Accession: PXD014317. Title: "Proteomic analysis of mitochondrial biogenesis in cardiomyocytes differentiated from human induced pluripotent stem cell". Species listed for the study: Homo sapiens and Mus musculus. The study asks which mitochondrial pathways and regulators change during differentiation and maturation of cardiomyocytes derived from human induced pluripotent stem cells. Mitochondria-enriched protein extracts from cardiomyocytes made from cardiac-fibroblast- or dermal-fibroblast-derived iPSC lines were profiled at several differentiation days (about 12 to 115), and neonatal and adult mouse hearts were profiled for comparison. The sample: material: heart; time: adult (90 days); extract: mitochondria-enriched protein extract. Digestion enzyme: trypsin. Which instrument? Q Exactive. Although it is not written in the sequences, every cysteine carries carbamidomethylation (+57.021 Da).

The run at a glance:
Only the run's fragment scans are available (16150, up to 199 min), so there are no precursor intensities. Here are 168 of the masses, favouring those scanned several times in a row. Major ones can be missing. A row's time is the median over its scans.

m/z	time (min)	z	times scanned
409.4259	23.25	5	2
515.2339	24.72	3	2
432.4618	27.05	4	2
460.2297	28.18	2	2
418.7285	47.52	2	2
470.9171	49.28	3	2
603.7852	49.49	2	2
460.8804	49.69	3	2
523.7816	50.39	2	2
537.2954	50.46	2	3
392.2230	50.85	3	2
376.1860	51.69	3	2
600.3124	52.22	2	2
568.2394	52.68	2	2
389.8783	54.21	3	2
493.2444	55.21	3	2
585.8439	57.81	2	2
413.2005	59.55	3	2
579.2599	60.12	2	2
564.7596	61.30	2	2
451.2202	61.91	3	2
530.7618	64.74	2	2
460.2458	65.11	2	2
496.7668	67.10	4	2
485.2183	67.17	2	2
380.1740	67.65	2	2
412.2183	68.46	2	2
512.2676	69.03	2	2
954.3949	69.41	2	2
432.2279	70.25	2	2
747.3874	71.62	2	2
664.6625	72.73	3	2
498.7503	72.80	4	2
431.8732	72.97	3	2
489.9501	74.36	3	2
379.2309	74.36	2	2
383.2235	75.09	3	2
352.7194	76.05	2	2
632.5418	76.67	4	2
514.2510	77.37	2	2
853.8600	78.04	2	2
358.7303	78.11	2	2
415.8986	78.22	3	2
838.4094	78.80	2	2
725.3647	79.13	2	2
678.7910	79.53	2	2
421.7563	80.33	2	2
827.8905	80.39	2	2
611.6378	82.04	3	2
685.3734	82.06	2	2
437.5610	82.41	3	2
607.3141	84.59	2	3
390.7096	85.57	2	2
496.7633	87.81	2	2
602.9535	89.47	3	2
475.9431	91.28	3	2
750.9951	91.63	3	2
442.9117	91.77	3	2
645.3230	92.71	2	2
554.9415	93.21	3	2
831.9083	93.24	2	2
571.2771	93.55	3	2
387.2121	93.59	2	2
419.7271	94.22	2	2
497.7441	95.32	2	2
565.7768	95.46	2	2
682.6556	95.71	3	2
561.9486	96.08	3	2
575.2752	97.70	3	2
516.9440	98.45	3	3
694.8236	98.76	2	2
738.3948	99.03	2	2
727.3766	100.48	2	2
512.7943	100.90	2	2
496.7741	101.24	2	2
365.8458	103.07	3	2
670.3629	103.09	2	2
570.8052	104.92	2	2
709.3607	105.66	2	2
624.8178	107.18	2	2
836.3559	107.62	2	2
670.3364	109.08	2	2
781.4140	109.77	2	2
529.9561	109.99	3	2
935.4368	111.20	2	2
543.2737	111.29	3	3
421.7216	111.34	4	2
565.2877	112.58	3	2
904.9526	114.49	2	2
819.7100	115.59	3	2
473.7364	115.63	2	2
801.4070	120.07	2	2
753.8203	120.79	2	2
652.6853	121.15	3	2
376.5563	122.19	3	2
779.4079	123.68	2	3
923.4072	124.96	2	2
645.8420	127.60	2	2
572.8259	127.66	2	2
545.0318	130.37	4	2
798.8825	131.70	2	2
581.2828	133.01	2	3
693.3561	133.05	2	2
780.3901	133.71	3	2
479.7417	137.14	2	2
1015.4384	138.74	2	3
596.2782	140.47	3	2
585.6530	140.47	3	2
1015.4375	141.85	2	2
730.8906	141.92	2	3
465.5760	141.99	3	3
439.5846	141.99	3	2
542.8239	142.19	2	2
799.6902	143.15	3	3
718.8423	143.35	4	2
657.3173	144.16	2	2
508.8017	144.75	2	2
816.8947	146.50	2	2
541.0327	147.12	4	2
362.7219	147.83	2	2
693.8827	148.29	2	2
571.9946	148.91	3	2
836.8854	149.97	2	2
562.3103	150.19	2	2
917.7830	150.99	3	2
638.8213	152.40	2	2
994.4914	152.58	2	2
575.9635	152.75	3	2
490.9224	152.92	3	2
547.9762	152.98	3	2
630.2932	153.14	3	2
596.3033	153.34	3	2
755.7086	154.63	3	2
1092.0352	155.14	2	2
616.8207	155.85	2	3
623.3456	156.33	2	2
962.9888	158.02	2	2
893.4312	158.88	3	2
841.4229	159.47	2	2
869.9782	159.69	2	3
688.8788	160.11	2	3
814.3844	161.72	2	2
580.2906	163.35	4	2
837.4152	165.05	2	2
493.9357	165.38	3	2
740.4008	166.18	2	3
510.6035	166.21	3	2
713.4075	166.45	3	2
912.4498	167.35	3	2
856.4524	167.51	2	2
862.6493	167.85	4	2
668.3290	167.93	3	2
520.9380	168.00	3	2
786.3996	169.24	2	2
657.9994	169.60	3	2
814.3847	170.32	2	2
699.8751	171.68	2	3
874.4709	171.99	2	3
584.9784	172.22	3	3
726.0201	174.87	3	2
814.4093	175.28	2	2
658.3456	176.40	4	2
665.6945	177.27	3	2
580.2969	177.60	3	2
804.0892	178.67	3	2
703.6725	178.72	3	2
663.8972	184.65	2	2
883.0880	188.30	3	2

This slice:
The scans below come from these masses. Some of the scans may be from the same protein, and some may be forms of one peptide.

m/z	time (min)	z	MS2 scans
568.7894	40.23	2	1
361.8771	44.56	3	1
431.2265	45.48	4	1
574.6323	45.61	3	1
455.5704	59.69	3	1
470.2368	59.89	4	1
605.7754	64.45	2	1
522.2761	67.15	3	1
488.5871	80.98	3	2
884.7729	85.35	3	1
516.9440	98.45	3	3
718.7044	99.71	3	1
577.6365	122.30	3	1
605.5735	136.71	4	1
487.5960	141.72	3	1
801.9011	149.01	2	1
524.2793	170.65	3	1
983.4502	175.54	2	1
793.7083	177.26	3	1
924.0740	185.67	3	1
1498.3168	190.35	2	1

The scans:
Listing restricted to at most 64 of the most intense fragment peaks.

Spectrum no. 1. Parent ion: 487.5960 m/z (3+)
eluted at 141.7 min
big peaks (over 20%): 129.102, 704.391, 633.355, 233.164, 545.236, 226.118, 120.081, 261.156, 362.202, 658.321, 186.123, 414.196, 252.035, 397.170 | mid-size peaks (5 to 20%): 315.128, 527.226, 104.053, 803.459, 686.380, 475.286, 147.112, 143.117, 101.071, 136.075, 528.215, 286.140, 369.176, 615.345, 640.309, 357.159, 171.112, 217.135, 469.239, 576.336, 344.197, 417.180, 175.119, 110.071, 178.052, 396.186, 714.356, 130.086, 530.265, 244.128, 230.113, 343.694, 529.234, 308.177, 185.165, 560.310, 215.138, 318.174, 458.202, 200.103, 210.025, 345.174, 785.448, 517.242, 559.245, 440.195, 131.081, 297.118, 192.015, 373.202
Candidate: QADVMIVAGTLTNK (prob. 99%)
Assigned peaks: 101.071 is a1; 104.053 is M immonium; 129.102 is y1-H2O; 130.086 is y1-NH3; 131.081 is y2²⁺; 143.117 is int. VA-CO; 147.112 is y1; 171.112 is int. VA; 200.103 is b2; 215.138 is int. TL; 230.113 is int. AGT; 244.128 is y2-NH3; 261.156 is y2; 286.140 is int. ADV; 297.118 is b3-H2O; 308.177 is y6-H2O²⁺; 315.128 is b3; 343.694 is y7-H2O²⁺; 344.197 is int. VMI; 345.174 is y3-NH3; 362.202 is y3; 396.186 is b4-H2O; 397.170 is b4-NH3; 414.196 is b4; 417.180 is int. ADVM; 475.286 is y4; 517.242 is a5; 527.226 is b5-H2O; 528.215 is b5-NH3; 545.236 is b5; 576.336 is y5; 615.345 is y6-H2O; 633.355 is y6; 640.309 is b6-H2O; 658.321 is b6; 686.380 is y7-H2O; 704.391 is y7; 785.448 is y8-H2O; 803.459 is y8

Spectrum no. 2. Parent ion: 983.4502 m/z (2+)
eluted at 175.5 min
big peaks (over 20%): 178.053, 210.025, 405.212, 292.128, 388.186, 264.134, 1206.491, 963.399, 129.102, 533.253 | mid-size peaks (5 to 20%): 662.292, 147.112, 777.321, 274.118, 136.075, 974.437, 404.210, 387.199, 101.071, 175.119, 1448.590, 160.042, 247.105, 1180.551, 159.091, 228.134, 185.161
Candidate: QYLLNQGWWDEEQEK (prob. 99%)
Assigned peaks: 101.071 is a1; 129.102 is y1-H2O; 136.075 is Y immonium; 147.112 is y1; 159.091 is W immonium; 228.134 is int. LN; 264.134 is a2; 274.118 is b2-H2O; 292.128 is b2; 387.199 is b3-H2O; 388.186 is b3-NH3; 404.210 is y3; 405.212 is b3; 533.253 is y4; 662.292 is y5; 777.321 is y6; 963.399 is y7; 974.437 is precursor-H2O²⁺; 1206.491 is y9; 1448.590 is y11

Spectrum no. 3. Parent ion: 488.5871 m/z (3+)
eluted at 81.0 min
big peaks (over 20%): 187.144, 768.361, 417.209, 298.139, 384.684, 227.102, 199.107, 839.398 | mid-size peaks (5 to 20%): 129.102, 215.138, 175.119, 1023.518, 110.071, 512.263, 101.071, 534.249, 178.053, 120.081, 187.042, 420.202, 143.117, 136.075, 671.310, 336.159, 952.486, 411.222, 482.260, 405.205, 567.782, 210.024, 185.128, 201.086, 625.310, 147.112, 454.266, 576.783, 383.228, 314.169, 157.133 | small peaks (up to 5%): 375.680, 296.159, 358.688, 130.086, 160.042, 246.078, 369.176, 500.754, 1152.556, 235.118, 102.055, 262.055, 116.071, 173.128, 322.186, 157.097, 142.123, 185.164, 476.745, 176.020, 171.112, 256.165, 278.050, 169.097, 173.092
Candidate: TLPEALAPHETER (prob. 99%)
Assigned peaks: 102.055 is E immonium; 110.071 is H immonium; 157.133 is int. AL-CO; 169.097 is int. AP; 173.092 is int. EA-CO; 175.119 is y1; 185.128 is int. AL; 187.144 is a2; 199.107 is int. PE-CO; 201.086 is int. EA; 215.138 is b2; 227.102 is int. PE; 235.118 is int. PH; 256.165 is int. ALA; 296.159 is int. EAL-H2O; 298.139 is int. PEA; 314.169 is int. EAL; 336.159 is y5²⁺; 375.680 is y6-H2O²⁺; 384.684 is y6²⁺; 405.205 is y3; 411.222 is int. LPEA; 417.209 is y11³⁺; 420.202 is y7²⁺; 476.745 is y8²⁺; 482.260 is int. PEALA; 534.249 is y4; 567.782 is y10-H2O²⁺; 576.783 is y10²⁺; 625.310 is y11²⁺; 671.310 is y5; 768.361 is y6; 839.398 is y7; 952.486 is y8; 1023.518 is y9; 1152.556 is y10

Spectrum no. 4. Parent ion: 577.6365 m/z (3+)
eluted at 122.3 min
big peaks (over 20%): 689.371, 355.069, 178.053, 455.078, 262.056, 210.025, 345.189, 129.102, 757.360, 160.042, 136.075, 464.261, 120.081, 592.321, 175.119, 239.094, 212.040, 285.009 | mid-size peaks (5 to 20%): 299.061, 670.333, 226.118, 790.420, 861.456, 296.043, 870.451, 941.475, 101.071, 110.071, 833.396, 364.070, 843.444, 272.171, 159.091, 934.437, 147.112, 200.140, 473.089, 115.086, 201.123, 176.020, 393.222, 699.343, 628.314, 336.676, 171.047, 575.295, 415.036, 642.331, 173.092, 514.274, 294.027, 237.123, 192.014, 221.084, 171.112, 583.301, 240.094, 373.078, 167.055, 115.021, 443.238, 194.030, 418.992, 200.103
Candidate: KWQAQDLATPQAFAR (prob. 99%)
Assigned peaks: 101.071 is Q immonium; 120.081 is F immonium; 159.091 is W immonium; 175.119 is y1; 336.676 is y6-NH3²⁺; 345.189 is y6²⁺; 393.222 is y3; 443.238 is b3; 464.261 is y4; 514.274 is b4; 575.295 is y5-NH3; 592.321 is y5; 642.331 is b5; 689.371 is y6; 757.360 is b6; 790.420 is y7; 843.444 is y8-H2O; 861.456 is y8; 870.451 is b7; 941.475 is b8

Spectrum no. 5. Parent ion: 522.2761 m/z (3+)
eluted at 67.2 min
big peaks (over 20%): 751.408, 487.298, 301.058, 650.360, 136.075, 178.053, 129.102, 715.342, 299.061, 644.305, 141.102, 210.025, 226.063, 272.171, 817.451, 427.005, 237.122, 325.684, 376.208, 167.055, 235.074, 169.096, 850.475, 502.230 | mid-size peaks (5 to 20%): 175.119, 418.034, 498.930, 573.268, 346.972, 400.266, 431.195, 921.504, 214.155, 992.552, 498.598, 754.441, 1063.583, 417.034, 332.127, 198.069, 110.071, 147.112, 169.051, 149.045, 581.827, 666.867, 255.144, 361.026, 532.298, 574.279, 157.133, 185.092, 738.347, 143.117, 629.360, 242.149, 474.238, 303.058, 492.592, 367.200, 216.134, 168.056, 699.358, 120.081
Candidate: APSM[Oxidation]VAAAVTYSKPR (prob. 99%)
Assigned peaks: 136.075 is Y immonium; 141.102 is a2; 169.096 is b2; 175.119 is y1; 185.092 is int. PS; 216.134 is int. SK; 235.074 is int. SM[Oxidation]; 242.149 is int. VAA; 255.144 is y2-NH3; 272.171 is y2; 325.684 is y5²⁺; 332.127 is int. PSM[Oxidation]; 367.200 is y6-H2O²⁺; 376.208 is y6²⁺; 400.266 is y3; 431.195 is int. PSM[Oxidation]V; 474.238 is a5; 487.298 is y4; 498.598 is y14³⁺; 498.930 is y14³⁺ M+1; 502.230 is b5; 532.298 is y10²⁺; 573.268 is b6; 581.827 is y11²⁺; 644.305 is b7; 650.360 is y5; 715.342 is b8; 751.408 is y6; 850.475 is y7; 921.504 is y8; 992.552 is y9; 1063.583 is y10

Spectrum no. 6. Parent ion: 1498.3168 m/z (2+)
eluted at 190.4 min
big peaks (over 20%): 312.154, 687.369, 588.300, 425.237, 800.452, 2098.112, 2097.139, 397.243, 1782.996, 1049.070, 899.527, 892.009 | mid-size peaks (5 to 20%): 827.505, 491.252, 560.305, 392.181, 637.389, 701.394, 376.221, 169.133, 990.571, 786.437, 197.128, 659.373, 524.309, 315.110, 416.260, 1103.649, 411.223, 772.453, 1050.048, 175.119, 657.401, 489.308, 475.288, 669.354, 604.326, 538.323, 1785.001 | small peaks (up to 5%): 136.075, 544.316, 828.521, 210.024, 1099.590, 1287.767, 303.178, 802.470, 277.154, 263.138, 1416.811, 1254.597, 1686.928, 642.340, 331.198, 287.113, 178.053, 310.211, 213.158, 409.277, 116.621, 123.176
Candidate: IVPVDIYVPGCPPTAEALLYGILQLQR (prob. 99%)
Assigned peaks: 136.075 is Y immonium; 175.119 is y1; 213.158 is b2; 303.178 is y2; 310.211 is b3; 312.154 is int. PVD; 315.110 is int. PGC; 376.221 is int. IYV; 392.181 is int. DIY; 409.277 is b4; 411.223 is int. VPVD; 416.260 is y3; 425.237 is int. PVDI; 524.309 is b5; 544.316 is y4; 588.300 is int. PVDIY; 637.389 is b6; 657.401 is y5; 687.369 is int. PVDIYV; 772.453 is a7; 786.437 is y14-NH3²⁺; 800.452 is b7; 827.505 is y7; 892.009 is y16²⁺; 899.527 is b8; 990.571 is y8; 1049.070 is y19²⁺; 1103.649 is y9; 1287.767 is y11; 1416.811 is y12; 1782.996 is y16; 2097.139 is y19

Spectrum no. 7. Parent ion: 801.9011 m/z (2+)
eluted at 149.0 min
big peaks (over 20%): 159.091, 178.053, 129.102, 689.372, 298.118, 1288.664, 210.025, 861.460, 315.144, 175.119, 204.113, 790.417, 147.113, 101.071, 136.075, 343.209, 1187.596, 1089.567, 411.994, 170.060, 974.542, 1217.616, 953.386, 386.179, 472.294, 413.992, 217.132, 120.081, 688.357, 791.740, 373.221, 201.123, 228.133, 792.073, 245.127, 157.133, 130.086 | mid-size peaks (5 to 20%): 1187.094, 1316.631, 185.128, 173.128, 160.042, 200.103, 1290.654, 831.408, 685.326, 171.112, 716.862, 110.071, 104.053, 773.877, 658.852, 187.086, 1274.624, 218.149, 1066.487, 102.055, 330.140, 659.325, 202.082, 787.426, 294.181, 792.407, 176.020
Compared with scan 4, this peptide measures about 128.10 Da lighter. Recurring here: that scan's y1, y6, y7 and y8. Moved by the same mass: that scan's b3 to 315.144 (b2 here), b4 to 386.179 (b3 here).
Candidate: WQAQDLATPQAFAR (prob. 99%)
Assigned peaks: 101.071 is Q immonium; 120.081 is F immonium; 159.091 is W immonium; 175.119 is y1; 298.118 is b2-NH3; 315.144 is b2; 386.179 is b3; 689.372 is y6; 790.417 is y7; 861.460 is y8; 974.542 is y9; 1089.567 is y10; 1217.616 is y11; 1288.664 is y12

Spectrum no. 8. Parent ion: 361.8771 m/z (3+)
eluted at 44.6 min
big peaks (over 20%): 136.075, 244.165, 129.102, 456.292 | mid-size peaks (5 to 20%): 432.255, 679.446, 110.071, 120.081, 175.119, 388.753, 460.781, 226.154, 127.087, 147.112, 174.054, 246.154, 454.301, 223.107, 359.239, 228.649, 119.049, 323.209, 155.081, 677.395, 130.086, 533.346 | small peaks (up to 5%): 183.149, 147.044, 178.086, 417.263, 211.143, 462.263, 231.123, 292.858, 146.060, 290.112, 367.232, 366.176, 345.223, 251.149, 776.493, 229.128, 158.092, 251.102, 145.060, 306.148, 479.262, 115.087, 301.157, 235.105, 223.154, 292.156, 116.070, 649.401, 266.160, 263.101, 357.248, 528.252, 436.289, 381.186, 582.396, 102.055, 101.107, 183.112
Candidate: YSGPPKPLPK (prob. 99%)
Assigned peaks: 101.107 is K immonium; 127.087 is int. GP-CO; 129.102 is y1-H2O; 130.086 is y1-NH3; 136.075 is Y immonium; 145.060 is int. SG; 147.112 is y1; 155.081 is int. GP; 183.149 is int. PL-CO; 211.143 is int. PL; 223.107 is a2; 226.154 is y2-H2O; 244.165 is y2; 251.102 is b2; 290.112 is b3-H2O; 323.209 is int. PPK; 357.248 is y3; 388.753 is y7²⁺; 417.263 is y8²⁺; 436.289 is y4-H2O; 454.301 is y4; 460.781 is y9²⁺; 533.346 is int. PPKPL; 582.396 is y5; 679.446 is y6; 776.493 is y7

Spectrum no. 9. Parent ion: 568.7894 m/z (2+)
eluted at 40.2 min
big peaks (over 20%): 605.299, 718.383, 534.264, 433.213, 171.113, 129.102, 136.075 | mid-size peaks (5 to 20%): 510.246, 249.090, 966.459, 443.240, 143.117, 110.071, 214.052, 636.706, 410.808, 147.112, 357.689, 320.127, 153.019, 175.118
Candidate: VATM[Oxidation]LATGSNR (prob. 99%)
Assigned peaks: 143.117 is a2; 171.113 is b2; 175.118 is y1; 249.090 is int. TM[Oxidation]; 320.127 is int. ATM[Oxidation]; 433.213 is y4; 510.246 is y10-H2O²⁺; 534.264 is y5; 605.299 is y6; 718.383 is y7; 966.459 is y9

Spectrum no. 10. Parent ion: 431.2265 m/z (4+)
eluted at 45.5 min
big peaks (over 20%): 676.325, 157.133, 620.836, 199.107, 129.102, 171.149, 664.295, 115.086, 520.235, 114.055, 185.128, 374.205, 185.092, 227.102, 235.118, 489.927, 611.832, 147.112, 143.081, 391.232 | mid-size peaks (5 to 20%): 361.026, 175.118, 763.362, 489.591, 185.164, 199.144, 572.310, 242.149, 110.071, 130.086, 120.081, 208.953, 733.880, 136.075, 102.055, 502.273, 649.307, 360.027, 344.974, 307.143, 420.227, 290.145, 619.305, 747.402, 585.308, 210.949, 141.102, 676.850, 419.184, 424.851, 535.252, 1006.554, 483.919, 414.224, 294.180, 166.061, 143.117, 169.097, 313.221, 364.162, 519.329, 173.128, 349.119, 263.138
Candidate: [Acetyl]-AAAPEPHETEKKPFK (prob. 99%)
Assigned peaks: 102.055 is E immonium; 110.071 is H immonium; 114.055 is b1; 120.081 is F immonium; 129.102 is y1-H2O; 130.086 is y1-NH3; 147.112 is y1; 185.092 is b2; 294.180 is y2; 364.162 is int. EPH; 374.205 is y3-NH3; 391.232 is y3; 414.224 is y10³⁺; 489.591 is y12³⁺; 489.927 is y12³⁺ M+1; 519.329 is y4; 572.310 is y9²⁺; 611.832 is y10-H2O²⁺; 620.836 is y10²⁺; 676.850 is y11-NH3²⁺; 733.880 is y12²⁺; 1006.554 is y8

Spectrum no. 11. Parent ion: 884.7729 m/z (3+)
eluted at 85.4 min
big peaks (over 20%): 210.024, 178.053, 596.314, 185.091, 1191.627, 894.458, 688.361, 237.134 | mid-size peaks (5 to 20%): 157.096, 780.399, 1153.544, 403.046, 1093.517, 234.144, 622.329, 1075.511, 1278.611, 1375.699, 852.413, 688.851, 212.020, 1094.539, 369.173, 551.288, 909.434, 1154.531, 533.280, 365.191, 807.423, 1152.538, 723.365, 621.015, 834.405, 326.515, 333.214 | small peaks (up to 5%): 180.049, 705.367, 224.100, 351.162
Candidate: VHQSVATEGPSPSPSPSLSSTQSAVSK (prob. 99%)
Assigned peaks: 157.096 is int. PS-CO; 185.091 is int. PS; 234.144 is y2; 237.134 is b2; 333.214 is y3; 365.191 is b3; 369.173 is int. PSPS; 533.280 is b5-H2O; 551.288 is b5; 596.314 is y12²⁺; 622.329 is b6; 688.361 is y14²⁺; 705.367 is b7-H2O; 723.365 is b7; 780.399 is y16²⁺; 807.423 is y8; 834.405 is b8-H2O; 852.413 is b8; 894.458 is y9; 909.434 is b9; 1075.511 is b11-H2O; 1093.517 is b11; 1191.627 is y12; 1375.699 is y14

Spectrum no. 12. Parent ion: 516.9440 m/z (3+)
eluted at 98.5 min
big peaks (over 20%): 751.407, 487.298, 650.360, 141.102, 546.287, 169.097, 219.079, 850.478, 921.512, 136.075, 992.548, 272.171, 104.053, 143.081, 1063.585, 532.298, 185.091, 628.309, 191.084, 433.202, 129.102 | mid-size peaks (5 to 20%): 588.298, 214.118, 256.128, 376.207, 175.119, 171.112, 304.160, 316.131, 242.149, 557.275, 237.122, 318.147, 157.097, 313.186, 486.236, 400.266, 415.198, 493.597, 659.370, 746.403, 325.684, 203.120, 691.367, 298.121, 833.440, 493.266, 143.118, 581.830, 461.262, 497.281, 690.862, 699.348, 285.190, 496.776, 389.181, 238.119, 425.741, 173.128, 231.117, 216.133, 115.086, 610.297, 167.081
Compared with scan 5, the neutral mass is about 16.00 Da lighter. The peaks in common include that scan's y6, y6²⁺, y7, y8, y9, y10, y10²⁺ and y11²⁺. Moved by the same mass, divided by the ion's charge: scan 5's b5 to 486.236, b6 to 557.275, b7 to 628.309, b8 to 699.348, y14³⁺ to 493.266.
Candidate: APSMVAAAVTYSKPR (prob. 98%)
Assigned peaks: 104.053 is M immonium; 115.086 is int. AA-CO; 136.075 is Y immonium; 141.102 is a2; 143.081 is int. AA; 143.118 is int. VA-CO; 157.097 is int. PS-CO; 167.081 is int. PS-H2O; 169.097 is b2; 171.112 is int. VA; 175.119 is y1; 185.091 is int. PS; 191.084 is int. SM-CO; 203.120 is int. MV-CO; 214.118 is int. AAA; 216.133 is int. SK; 219.079 is int. SM; 231.117 is int. MV; 238.119 is b3-H2O; 242.149 is int. VAA; 256.128 is b3; 272.171 is y2; 298.121 is int. PSM-H2O; 313.186 is int. SKP; 316.131 is int. PSM; 318.147 is int. SMV; 325.684 is y5²⁺; 376.207 is y6²⁺; 389.181 is int. SMVA; 400.266 is y3; 415.198 is int. PSMV; 425.741 is y7²⁺; 461.262 is y8²⁺; 486.236 is b5; 487.298 is y4; 493.266 is y14³⁺; 493.597 is y14³⁺ M+1; 496.776 is y9²⁺; 497.281 is y9²⁺ M+1; 532.298 is y10²⁺; 557.275 is b6; 581.830 is y11²⁺; 610.297 is b7-H2O; 628.309 is b7; 650.360 is y5; 690.862 is y13²⁺; 691.367 is y13²⁺ M+1; 699.348 is b8; 751.407 is y6; 850.478 is y7; 921.512 is y8; 992.548 is y9; 1063.585 is y10

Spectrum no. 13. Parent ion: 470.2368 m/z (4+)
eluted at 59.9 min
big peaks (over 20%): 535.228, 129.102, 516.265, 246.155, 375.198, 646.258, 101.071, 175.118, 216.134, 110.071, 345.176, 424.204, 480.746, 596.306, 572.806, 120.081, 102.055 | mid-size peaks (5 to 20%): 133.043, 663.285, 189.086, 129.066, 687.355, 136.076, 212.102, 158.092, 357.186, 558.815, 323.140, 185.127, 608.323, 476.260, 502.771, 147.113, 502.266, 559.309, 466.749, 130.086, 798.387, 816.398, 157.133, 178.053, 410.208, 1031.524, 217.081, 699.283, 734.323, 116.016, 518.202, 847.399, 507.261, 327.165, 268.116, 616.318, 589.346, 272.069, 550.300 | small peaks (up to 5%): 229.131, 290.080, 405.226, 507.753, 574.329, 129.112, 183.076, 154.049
Candidate: SKEPNPGHLAIAQCEAR (prob. 99%)
Assigned peaks: 101.071 is Q immonium; 102.055 is E immonium; 110.071 is H immonium; 129.112 is R immonium; 133.043 is C(cam) immonium; 157.133 is int. LA-CO; 158.092 is y1-NH3; 175.118 is y1; 185.127 is int. LA; 212.102 is int. PN; 216.134 is b2; 229.131 is y2-NH3; 246.155 is y2; 268.116 is y4²⁺; 272.069 is int. CE-H2O; 290.080 is int. CE; 323.140 is y5-H2O²⁺; 327.165 is b6²⁺; 345.176 is b3; 357.186 is y3-H2O; 375.198 is y3; 405.226 is int. PGHL; 424.204 is b8²⁺; 476.260 is int. PGHLA; 480.746 is b9²⁺; 507.261 is b10-H2O²⁺; 507.753 is b10-NH3²⁺; 516.265 is b10²⁺; 518.202 is y4-NH3; 535.228 is y4; 572.806 is b11²⁺; 589.346 is int. PGHLAI; 608.323 is b12²⁺; 616.318 is int. PNPGHL; 646.258 is y5-NH3; 663.285 is y5; 734.323 is y6; 847.399 is b8; 1031.524 is b10

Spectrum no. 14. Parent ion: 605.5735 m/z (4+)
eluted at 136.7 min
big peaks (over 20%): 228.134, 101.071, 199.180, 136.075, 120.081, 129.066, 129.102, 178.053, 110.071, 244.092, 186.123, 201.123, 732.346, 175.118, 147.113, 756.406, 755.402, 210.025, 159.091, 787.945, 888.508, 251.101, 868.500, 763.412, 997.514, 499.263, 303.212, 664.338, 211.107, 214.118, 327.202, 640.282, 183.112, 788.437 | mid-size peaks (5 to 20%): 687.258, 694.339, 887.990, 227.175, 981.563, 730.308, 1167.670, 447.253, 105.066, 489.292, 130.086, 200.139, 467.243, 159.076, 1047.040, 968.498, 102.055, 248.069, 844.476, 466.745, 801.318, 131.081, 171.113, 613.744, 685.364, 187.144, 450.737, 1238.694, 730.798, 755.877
Candidate: INVASCSLGAAHASVILTQEHLK (prob. 99%)
Assigned peaks: 101.071 is Q immonium; 102.055 is E immonium; 110.071 is H immonium; 129.102 is y1-H2O; 130.086 is y1-NH3; 147.113 is y1; 200.139 is a2; 211.107 is b2-NH3; 228.134 is b2; 327.202 is b3; 755.402 is y6; 844.476 is y16²⁺; 887.990 is y17²⁺; 981.563 is y8; 1047.040 is y20²⁺; 1167.670 is y10

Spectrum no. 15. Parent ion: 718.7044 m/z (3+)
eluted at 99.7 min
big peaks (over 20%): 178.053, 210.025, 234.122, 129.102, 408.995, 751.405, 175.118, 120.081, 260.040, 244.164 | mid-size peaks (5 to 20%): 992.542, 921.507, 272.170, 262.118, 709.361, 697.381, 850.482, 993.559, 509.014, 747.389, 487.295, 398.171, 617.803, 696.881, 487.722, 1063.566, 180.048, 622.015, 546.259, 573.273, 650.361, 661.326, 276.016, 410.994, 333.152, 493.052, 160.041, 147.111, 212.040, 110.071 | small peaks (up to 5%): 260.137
Relative to scan 5, this peptide measures about 589.28 Da heavier. Shared peaks include scan 5's y1, y2, y4, y5, y6, y7, y8 and y9.
Candidate: NFAEKAPSM[Oxidation]VAAAVTYSKPR (prob. 99%)
Assigned peaks: 120.081 is F immonium; 175.118 is y1; 234.122 is a2; 262.118 is b2; 272.170 is y2; 333.152 is b3; 487.295 is y4; 487.722 is b9-H2O²⁺; 546.259 is b10²⁺; 650.361 is y5; 661.326 is b6; 747.389 is y14²⁺; 751.405 is y6; 850.482 is y7; 921.507 is y8; 992.542 is y9

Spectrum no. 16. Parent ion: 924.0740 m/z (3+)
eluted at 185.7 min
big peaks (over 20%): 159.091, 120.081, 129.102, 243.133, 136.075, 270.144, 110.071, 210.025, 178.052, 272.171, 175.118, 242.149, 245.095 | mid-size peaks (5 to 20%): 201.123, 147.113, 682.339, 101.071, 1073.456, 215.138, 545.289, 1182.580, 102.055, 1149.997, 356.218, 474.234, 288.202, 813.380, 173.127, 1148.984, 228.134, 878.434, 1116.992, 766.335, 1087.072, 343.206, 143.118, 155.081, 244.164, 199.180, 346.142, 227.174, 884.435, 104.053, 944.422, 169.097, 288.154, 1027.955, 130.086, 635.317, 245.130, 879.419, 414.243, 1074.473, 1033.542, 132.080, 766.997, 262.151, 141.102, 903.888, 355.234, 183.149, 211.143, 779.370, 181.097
Candidate: SSLWPM[Oxidation]TFGLACCAVEMMHMAAPR (prob. 90%)
Assigned peaks: 102.055 is E immonium; 104.053 is M immonium; 110.071 is H immonium; 120.081 is F immonium; 159.091 is W immonium; 175.118 is y1; 242.149 is int. GLA; 270.144 is b3-H2O; 272.171 is y2; 288.154 is b3; 343.206 is y3; 346.142 is int. PM[Oxidation]T; 414.243 is y4; 474.234 is b4; 545.289 is y5; 682.339 is y6; 813.380 is y7; 944.422 is y8; 1073.456 is y9; 1116.992 is y20-CH4SO²⁺; 1148.984 is y20²⁺

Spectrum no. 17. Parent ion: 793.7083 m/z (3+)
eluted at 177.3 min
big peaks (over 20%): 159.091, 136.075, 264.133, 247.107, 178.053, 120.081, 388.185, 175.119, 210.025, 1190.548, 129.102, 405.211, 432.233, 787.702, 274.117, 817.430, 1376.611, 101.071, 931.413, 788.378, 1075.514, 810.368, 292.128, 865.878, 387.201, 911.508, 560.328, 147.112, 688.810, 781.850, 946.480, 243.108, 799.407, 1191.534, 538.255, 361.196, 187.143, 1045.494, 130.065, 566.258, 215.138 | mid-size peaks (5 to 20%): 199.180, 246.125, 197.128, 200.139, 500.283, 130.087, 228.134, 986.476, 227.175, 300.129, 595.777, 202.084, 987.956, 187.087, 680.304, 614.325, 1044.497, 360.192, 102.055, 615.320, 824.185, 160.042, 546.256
Relative to scan 2, the neutral mass is about 413.22 Da heavier. Shared peaks include that scan's b2 and b3. Moved by the same mass: that scan's y1 to 560.328 (y4 here), y4 to 946.480 (y7 here), y5 to 1075.514 (y8 here), y6 to 1190.548 (y9 here), y7 to 1376.611 (y10 here).
Candidate: QYLLNQGWWDEEQEKAWR (prob. 99%)
Assigned peaks: 101.071 is a1; 102.055 is E immonium; 136.075 is Y immonium; 159.091 is W immonium; 175.119 is y1; 199.180 is int. LL-CO; 200.139 is int. KA; 227.175 is int. LL; 228.134 is int. LN; 243.108 is int. NQ; 264.133 is a2; 274.117 is b2-H2O; 292.128 is b2; 300.129 is int. NQG; 361.196 is y2; 387.201 is b3-H2O; 388.185 is b3-NH3; 405.211 is b3; 432.233 is y3; 500.283 is b4-H2O; 538.255 is y8²⁺; 560.328 is y4; 595.777 is y9²⁺; 614.325 is b5-H2O; 615.320 is b5-NH3; 680.304 is y10-NH3²⁺; 688.810 is y10²⁺; 781.850 is y11²⁺; 787.702 is precursor-H2O³⁺; 799.407 is b7-H2O; 810.368 is y12²⁺; 817.430 is b7; 865.878 is y13-NH3²⁺; 931.413 is y14²⁺; 946.480 is y7; 986.476 is b8-NH3; 987.956 is y15²⁺; 1044.497 is y16²⁺; 1075.514 is y8; 1190.548 is y9; 1376.611 is y10

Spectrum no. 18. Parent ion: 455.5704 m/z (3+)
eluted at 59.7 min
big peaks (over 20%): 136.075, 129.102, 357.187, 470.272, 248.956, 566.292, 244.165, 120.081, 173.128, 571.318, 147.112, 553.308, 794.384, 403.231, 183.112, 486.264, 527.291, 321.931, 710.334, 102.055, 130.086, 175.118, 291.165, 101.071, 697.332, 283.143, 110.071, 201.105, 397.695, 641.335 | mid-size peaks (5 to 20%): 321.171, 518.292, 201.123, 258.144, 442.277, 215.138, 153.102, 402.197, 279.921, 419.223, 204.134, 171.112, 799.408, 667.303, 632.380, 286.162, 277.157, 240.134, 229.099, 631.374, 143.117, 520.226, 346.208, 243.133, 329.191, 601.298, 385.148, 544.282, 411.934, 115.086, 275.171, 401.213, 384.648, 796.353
Candidate: RAEITPMYGAQK (prob. 99%)
Assigned peaks: 101.071 is Q immonium; 102.055 is E immonium; 129.102 is y1-H2O; 130.086 is y1-NH3; 136.075 is Y immonium; 147.112 is y1; 201.105 is int. PM-CO; 215.138 is int. IT; 229.099 is int. PM; 243.133 is int. EI; 258.144 is y2-NH3; 275.171 is y2; 277.157 is b5-H2O²⁺; 286.162 is b5²⁺; 329.191 is a3; 346.208 is y3; 357.187 is b3; 397.695 is y7²⁺; 403.231 is y4; 442.277 is a4; 470.272 is b4; 553.308 is b5-H2O; 566.292 is y5; 571.318 is b5; 697.332 is y6; 794.384 is y7; 799.408 is b7

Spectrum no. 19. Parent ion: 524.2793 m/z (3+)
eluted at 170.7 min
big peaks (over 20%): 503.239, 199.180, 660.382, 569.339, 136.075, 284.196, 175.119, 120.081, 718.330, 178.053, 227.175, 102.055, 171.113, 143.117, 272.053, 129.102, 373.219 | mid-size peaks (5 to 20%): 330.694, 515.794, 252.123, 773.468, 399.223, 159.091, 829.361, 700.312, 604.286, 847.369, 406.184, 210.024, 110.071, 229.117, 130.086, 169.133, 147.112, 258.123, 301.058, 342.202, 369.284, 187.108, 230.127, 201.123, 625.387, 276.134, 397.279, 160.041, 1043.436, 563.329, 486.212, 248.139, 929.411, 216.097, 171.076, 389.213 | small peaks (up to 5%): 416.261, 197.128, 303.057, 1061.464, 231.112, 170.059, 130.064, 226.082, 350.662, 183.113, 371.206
Candidate: LLGILDVENTPCAR (prob. 99%)
Assigned peaks: 102.055 is E immonium; 175.119 is y1; 199.180 is a2; 227.175 is b2; 252.123 is y4²⁺; 284.196 is b3; 342.202 is int. ILD; 350.662 is y6-H2O²⁺; 369.284 is a4; 397.279 is b4; 399.223 is int. GILD; 406.184 is y3; 486.212 is y4-NH3; 503.239 is y4; 604.286 is y5; 625.387 is b6; 700.312 is y6-H2O; 718.330 is y6; 829.361 is y7-H2O; 847.369 is y7; 929.411 is y8-NH3; 1061.464 is y9
Apparently also in the isolation window: QFLPFLQR (2+, m/z 524.80): 276.134 is b2; 416.261 is y3; 563.329 is y4; 660.382 is y5; 773.468 is y6

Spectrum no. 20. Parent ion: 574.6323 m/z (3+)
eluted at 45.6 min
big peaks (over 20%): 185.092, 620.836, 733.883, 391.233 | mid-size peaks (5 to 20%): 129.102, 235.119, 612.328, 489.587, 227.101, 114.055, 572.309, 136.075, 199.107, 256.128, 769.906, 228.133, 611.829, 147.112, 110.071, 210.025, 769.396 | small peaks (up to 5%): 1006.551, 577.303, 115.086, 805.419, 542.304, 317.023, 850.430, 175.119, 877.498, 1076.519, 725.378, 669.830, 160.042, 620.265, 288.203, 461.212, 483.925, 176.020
The same neutral mass as scan 10, at another charge and at about the same time. Recurring here: scan 10's b1, b2, y1, y3, y8, y9²⁺, y10²⁺ and y12²⁺.
Candidate: [Acetyl]-AAAPEPHETEKKPFK (prob. 99%)
Assigned peaks: 110.071 is H immonium; 114.055 is b1; 129.102 is y1-H2O; 147.112 is y1; 185.092 is b2; 199.107 is int. PE-CO; 227.101 is int. PE; 228.133 is a3; 235.119 is int. PH; 256.128 is b3; 391.233 is y3; 461.212 is int. PEPH; 572.309 is y9²⁺; 611.829 is y10-H2O²⁺; 612.328 is y10-NH3²⁺; 620.836 is y10²⁺; 725.378 is y12-NH3²⁺; 733.883 is y12²⁺; 769.396 is y13²⁺; 1006.551 is y8

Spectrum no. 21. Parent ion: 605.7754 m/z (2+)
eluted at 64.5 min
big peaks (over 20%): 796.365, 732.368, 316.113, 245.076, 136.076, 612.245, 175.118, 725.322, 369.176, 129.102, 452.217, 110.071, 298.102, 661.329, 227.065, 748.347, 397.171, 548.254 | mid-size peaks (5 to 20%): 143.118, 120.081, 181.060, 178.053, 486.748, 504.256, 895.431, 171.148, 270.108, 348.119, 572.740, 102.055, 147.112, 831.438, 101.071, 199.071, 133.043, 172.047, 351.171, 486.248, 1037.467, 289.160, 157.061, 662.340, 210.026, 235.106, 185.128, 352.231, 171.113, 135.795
Candidate: EDAVALCSM[Oxidation]AK (prob. 99%)
Assigned peaks: 102.055 is a1; 129.102 is y1-H2O; 133.043 is C(cam) immonium; 143.118 is int. AV-CO; 147.112 is y1; 171.113 is int. AV; 185.128 is int. AL; 227.065 is b2-H2O; 245.076 is b2; 298.102 is b3-H2O; 316.113 is b3; 397.171 is b4-H2O; 452.217 is y4; 612.245 is y5; 661.329 is y6-CH4SO; 725.322 is y6; 732.368 is y7-CH4SO; 796.365 is y7; 831.438 is y8-CH4SO; 895.431 is y8

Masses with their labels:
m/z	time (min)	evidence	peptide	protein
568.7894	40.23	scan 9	VATM[Oxidation]LATGSNR	Ghitm
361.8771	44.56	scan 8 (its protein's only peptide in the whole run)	YSGPPKPLPK	Npc1 (rests on one peptide)
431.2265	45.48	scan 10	[Acetyl]-AAAPEPHETEKKPFK	Cox20
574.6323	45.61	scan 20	[Acetyl]-AAAPEPHETEKKPFK	Cox20
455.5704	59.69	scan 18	RAEITPMYGAQK	Ghitm
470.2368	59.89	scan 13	SKEPNPGHLAIAQCEAR	Sirt5
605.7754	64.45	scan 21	EDAVALCSM[Oxidation]AK	Acad8
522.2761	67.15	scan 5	APSM[Oxidation]VAAAVTYSKPR	Atp5mg
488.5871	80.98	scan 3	TLPEALAPHETER	Sirt5
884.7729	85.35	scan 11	VHQSVATEGPSPSPSPSLSSTQSAVSK	Ndufs7
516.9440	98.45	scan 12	APSMVAAAVTYSKPR	Atp5mg
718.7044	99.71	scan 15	NFAEKAPSM[Oxidation]VAAAVTYSKPR	Atp5mg
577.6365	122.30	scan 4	KWQAQDLATPQAFAR	Sirt5
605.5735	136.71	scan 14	INVASCSLGAAHASVILTQEHLK	Acad8
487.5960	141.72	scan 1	QADVMIVAGTLTNK	Ndufs7
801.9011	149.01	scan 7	WQAQDLATPQAFAR	Sirt5
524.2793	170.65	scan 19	LLGILDVENTPCAR	Cox20
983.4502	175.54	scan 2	QYLLNQGWWDEEQEK	Bckdha
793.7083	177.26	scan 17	QYLLNQGWWDEEQEKAWR	Bckdha
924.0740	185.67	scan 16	SSLWPM[Oxidation]TFGLACCAVEMMHMAAPR	Ndufs7
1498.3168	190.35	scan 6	IVPVDIYVPGCPPTAEALLYGILQLQR	Ndufs7

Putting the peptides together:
- Scans 1, 6, 11 and 16: 4 peptides of NADH dehydrogenase [ubiquinone] iron-sulfur protein 7, mitochondrial (Ndufs7, Q9DC70). These scans cover residues 27-53, 88-111, 127-140 and 184-210 of its 224 residues.
- Scans 2 and 17: 2 peptides of 2-oxoisovalerate dehydrogenase subunit alpha, mitochondrial (Bckdha, P50136). These scans cover residues 363-380 of its 442 residues.
- Scans 3, 4, 7 and 13: 4 peptides of NAD-dependent protein deacylase sirtuin-5, mitochondrial (Sirt5, Q8K2C6). These scans cover residues 79-93, 111-127 and 296-308 of its 310 residues.
- Scans 5, 12 and 15: 2 peptides of ATP synthase F(0) complex subunit g, mitochondrial (Atp5mg, Q9CPQ8). These scans cover residues 7-26 of its 103 residues.
- Scans 9 and 18: 2 peptides of Growth hormone-inducible transmembrane protein (Ghitm, Q91VC9). These scans cover residues 302-313 and 334-344 of its 346 residues.
- Scans 10, 19 and 20: 2 peptides of Cytochrome c oxidase assembly protein COX20, mitochondrial (Cox20, Q9D7J4). These scans cover residues 2-30 of its 117 residues.
- Scans 14 and 21: 2 peptides of Isobutyryl-CoA dehydrogenase, mitochondrial (Acad8, Q9D7B6). These scans cover residues 276-298 and 343-353 of its 413 residues.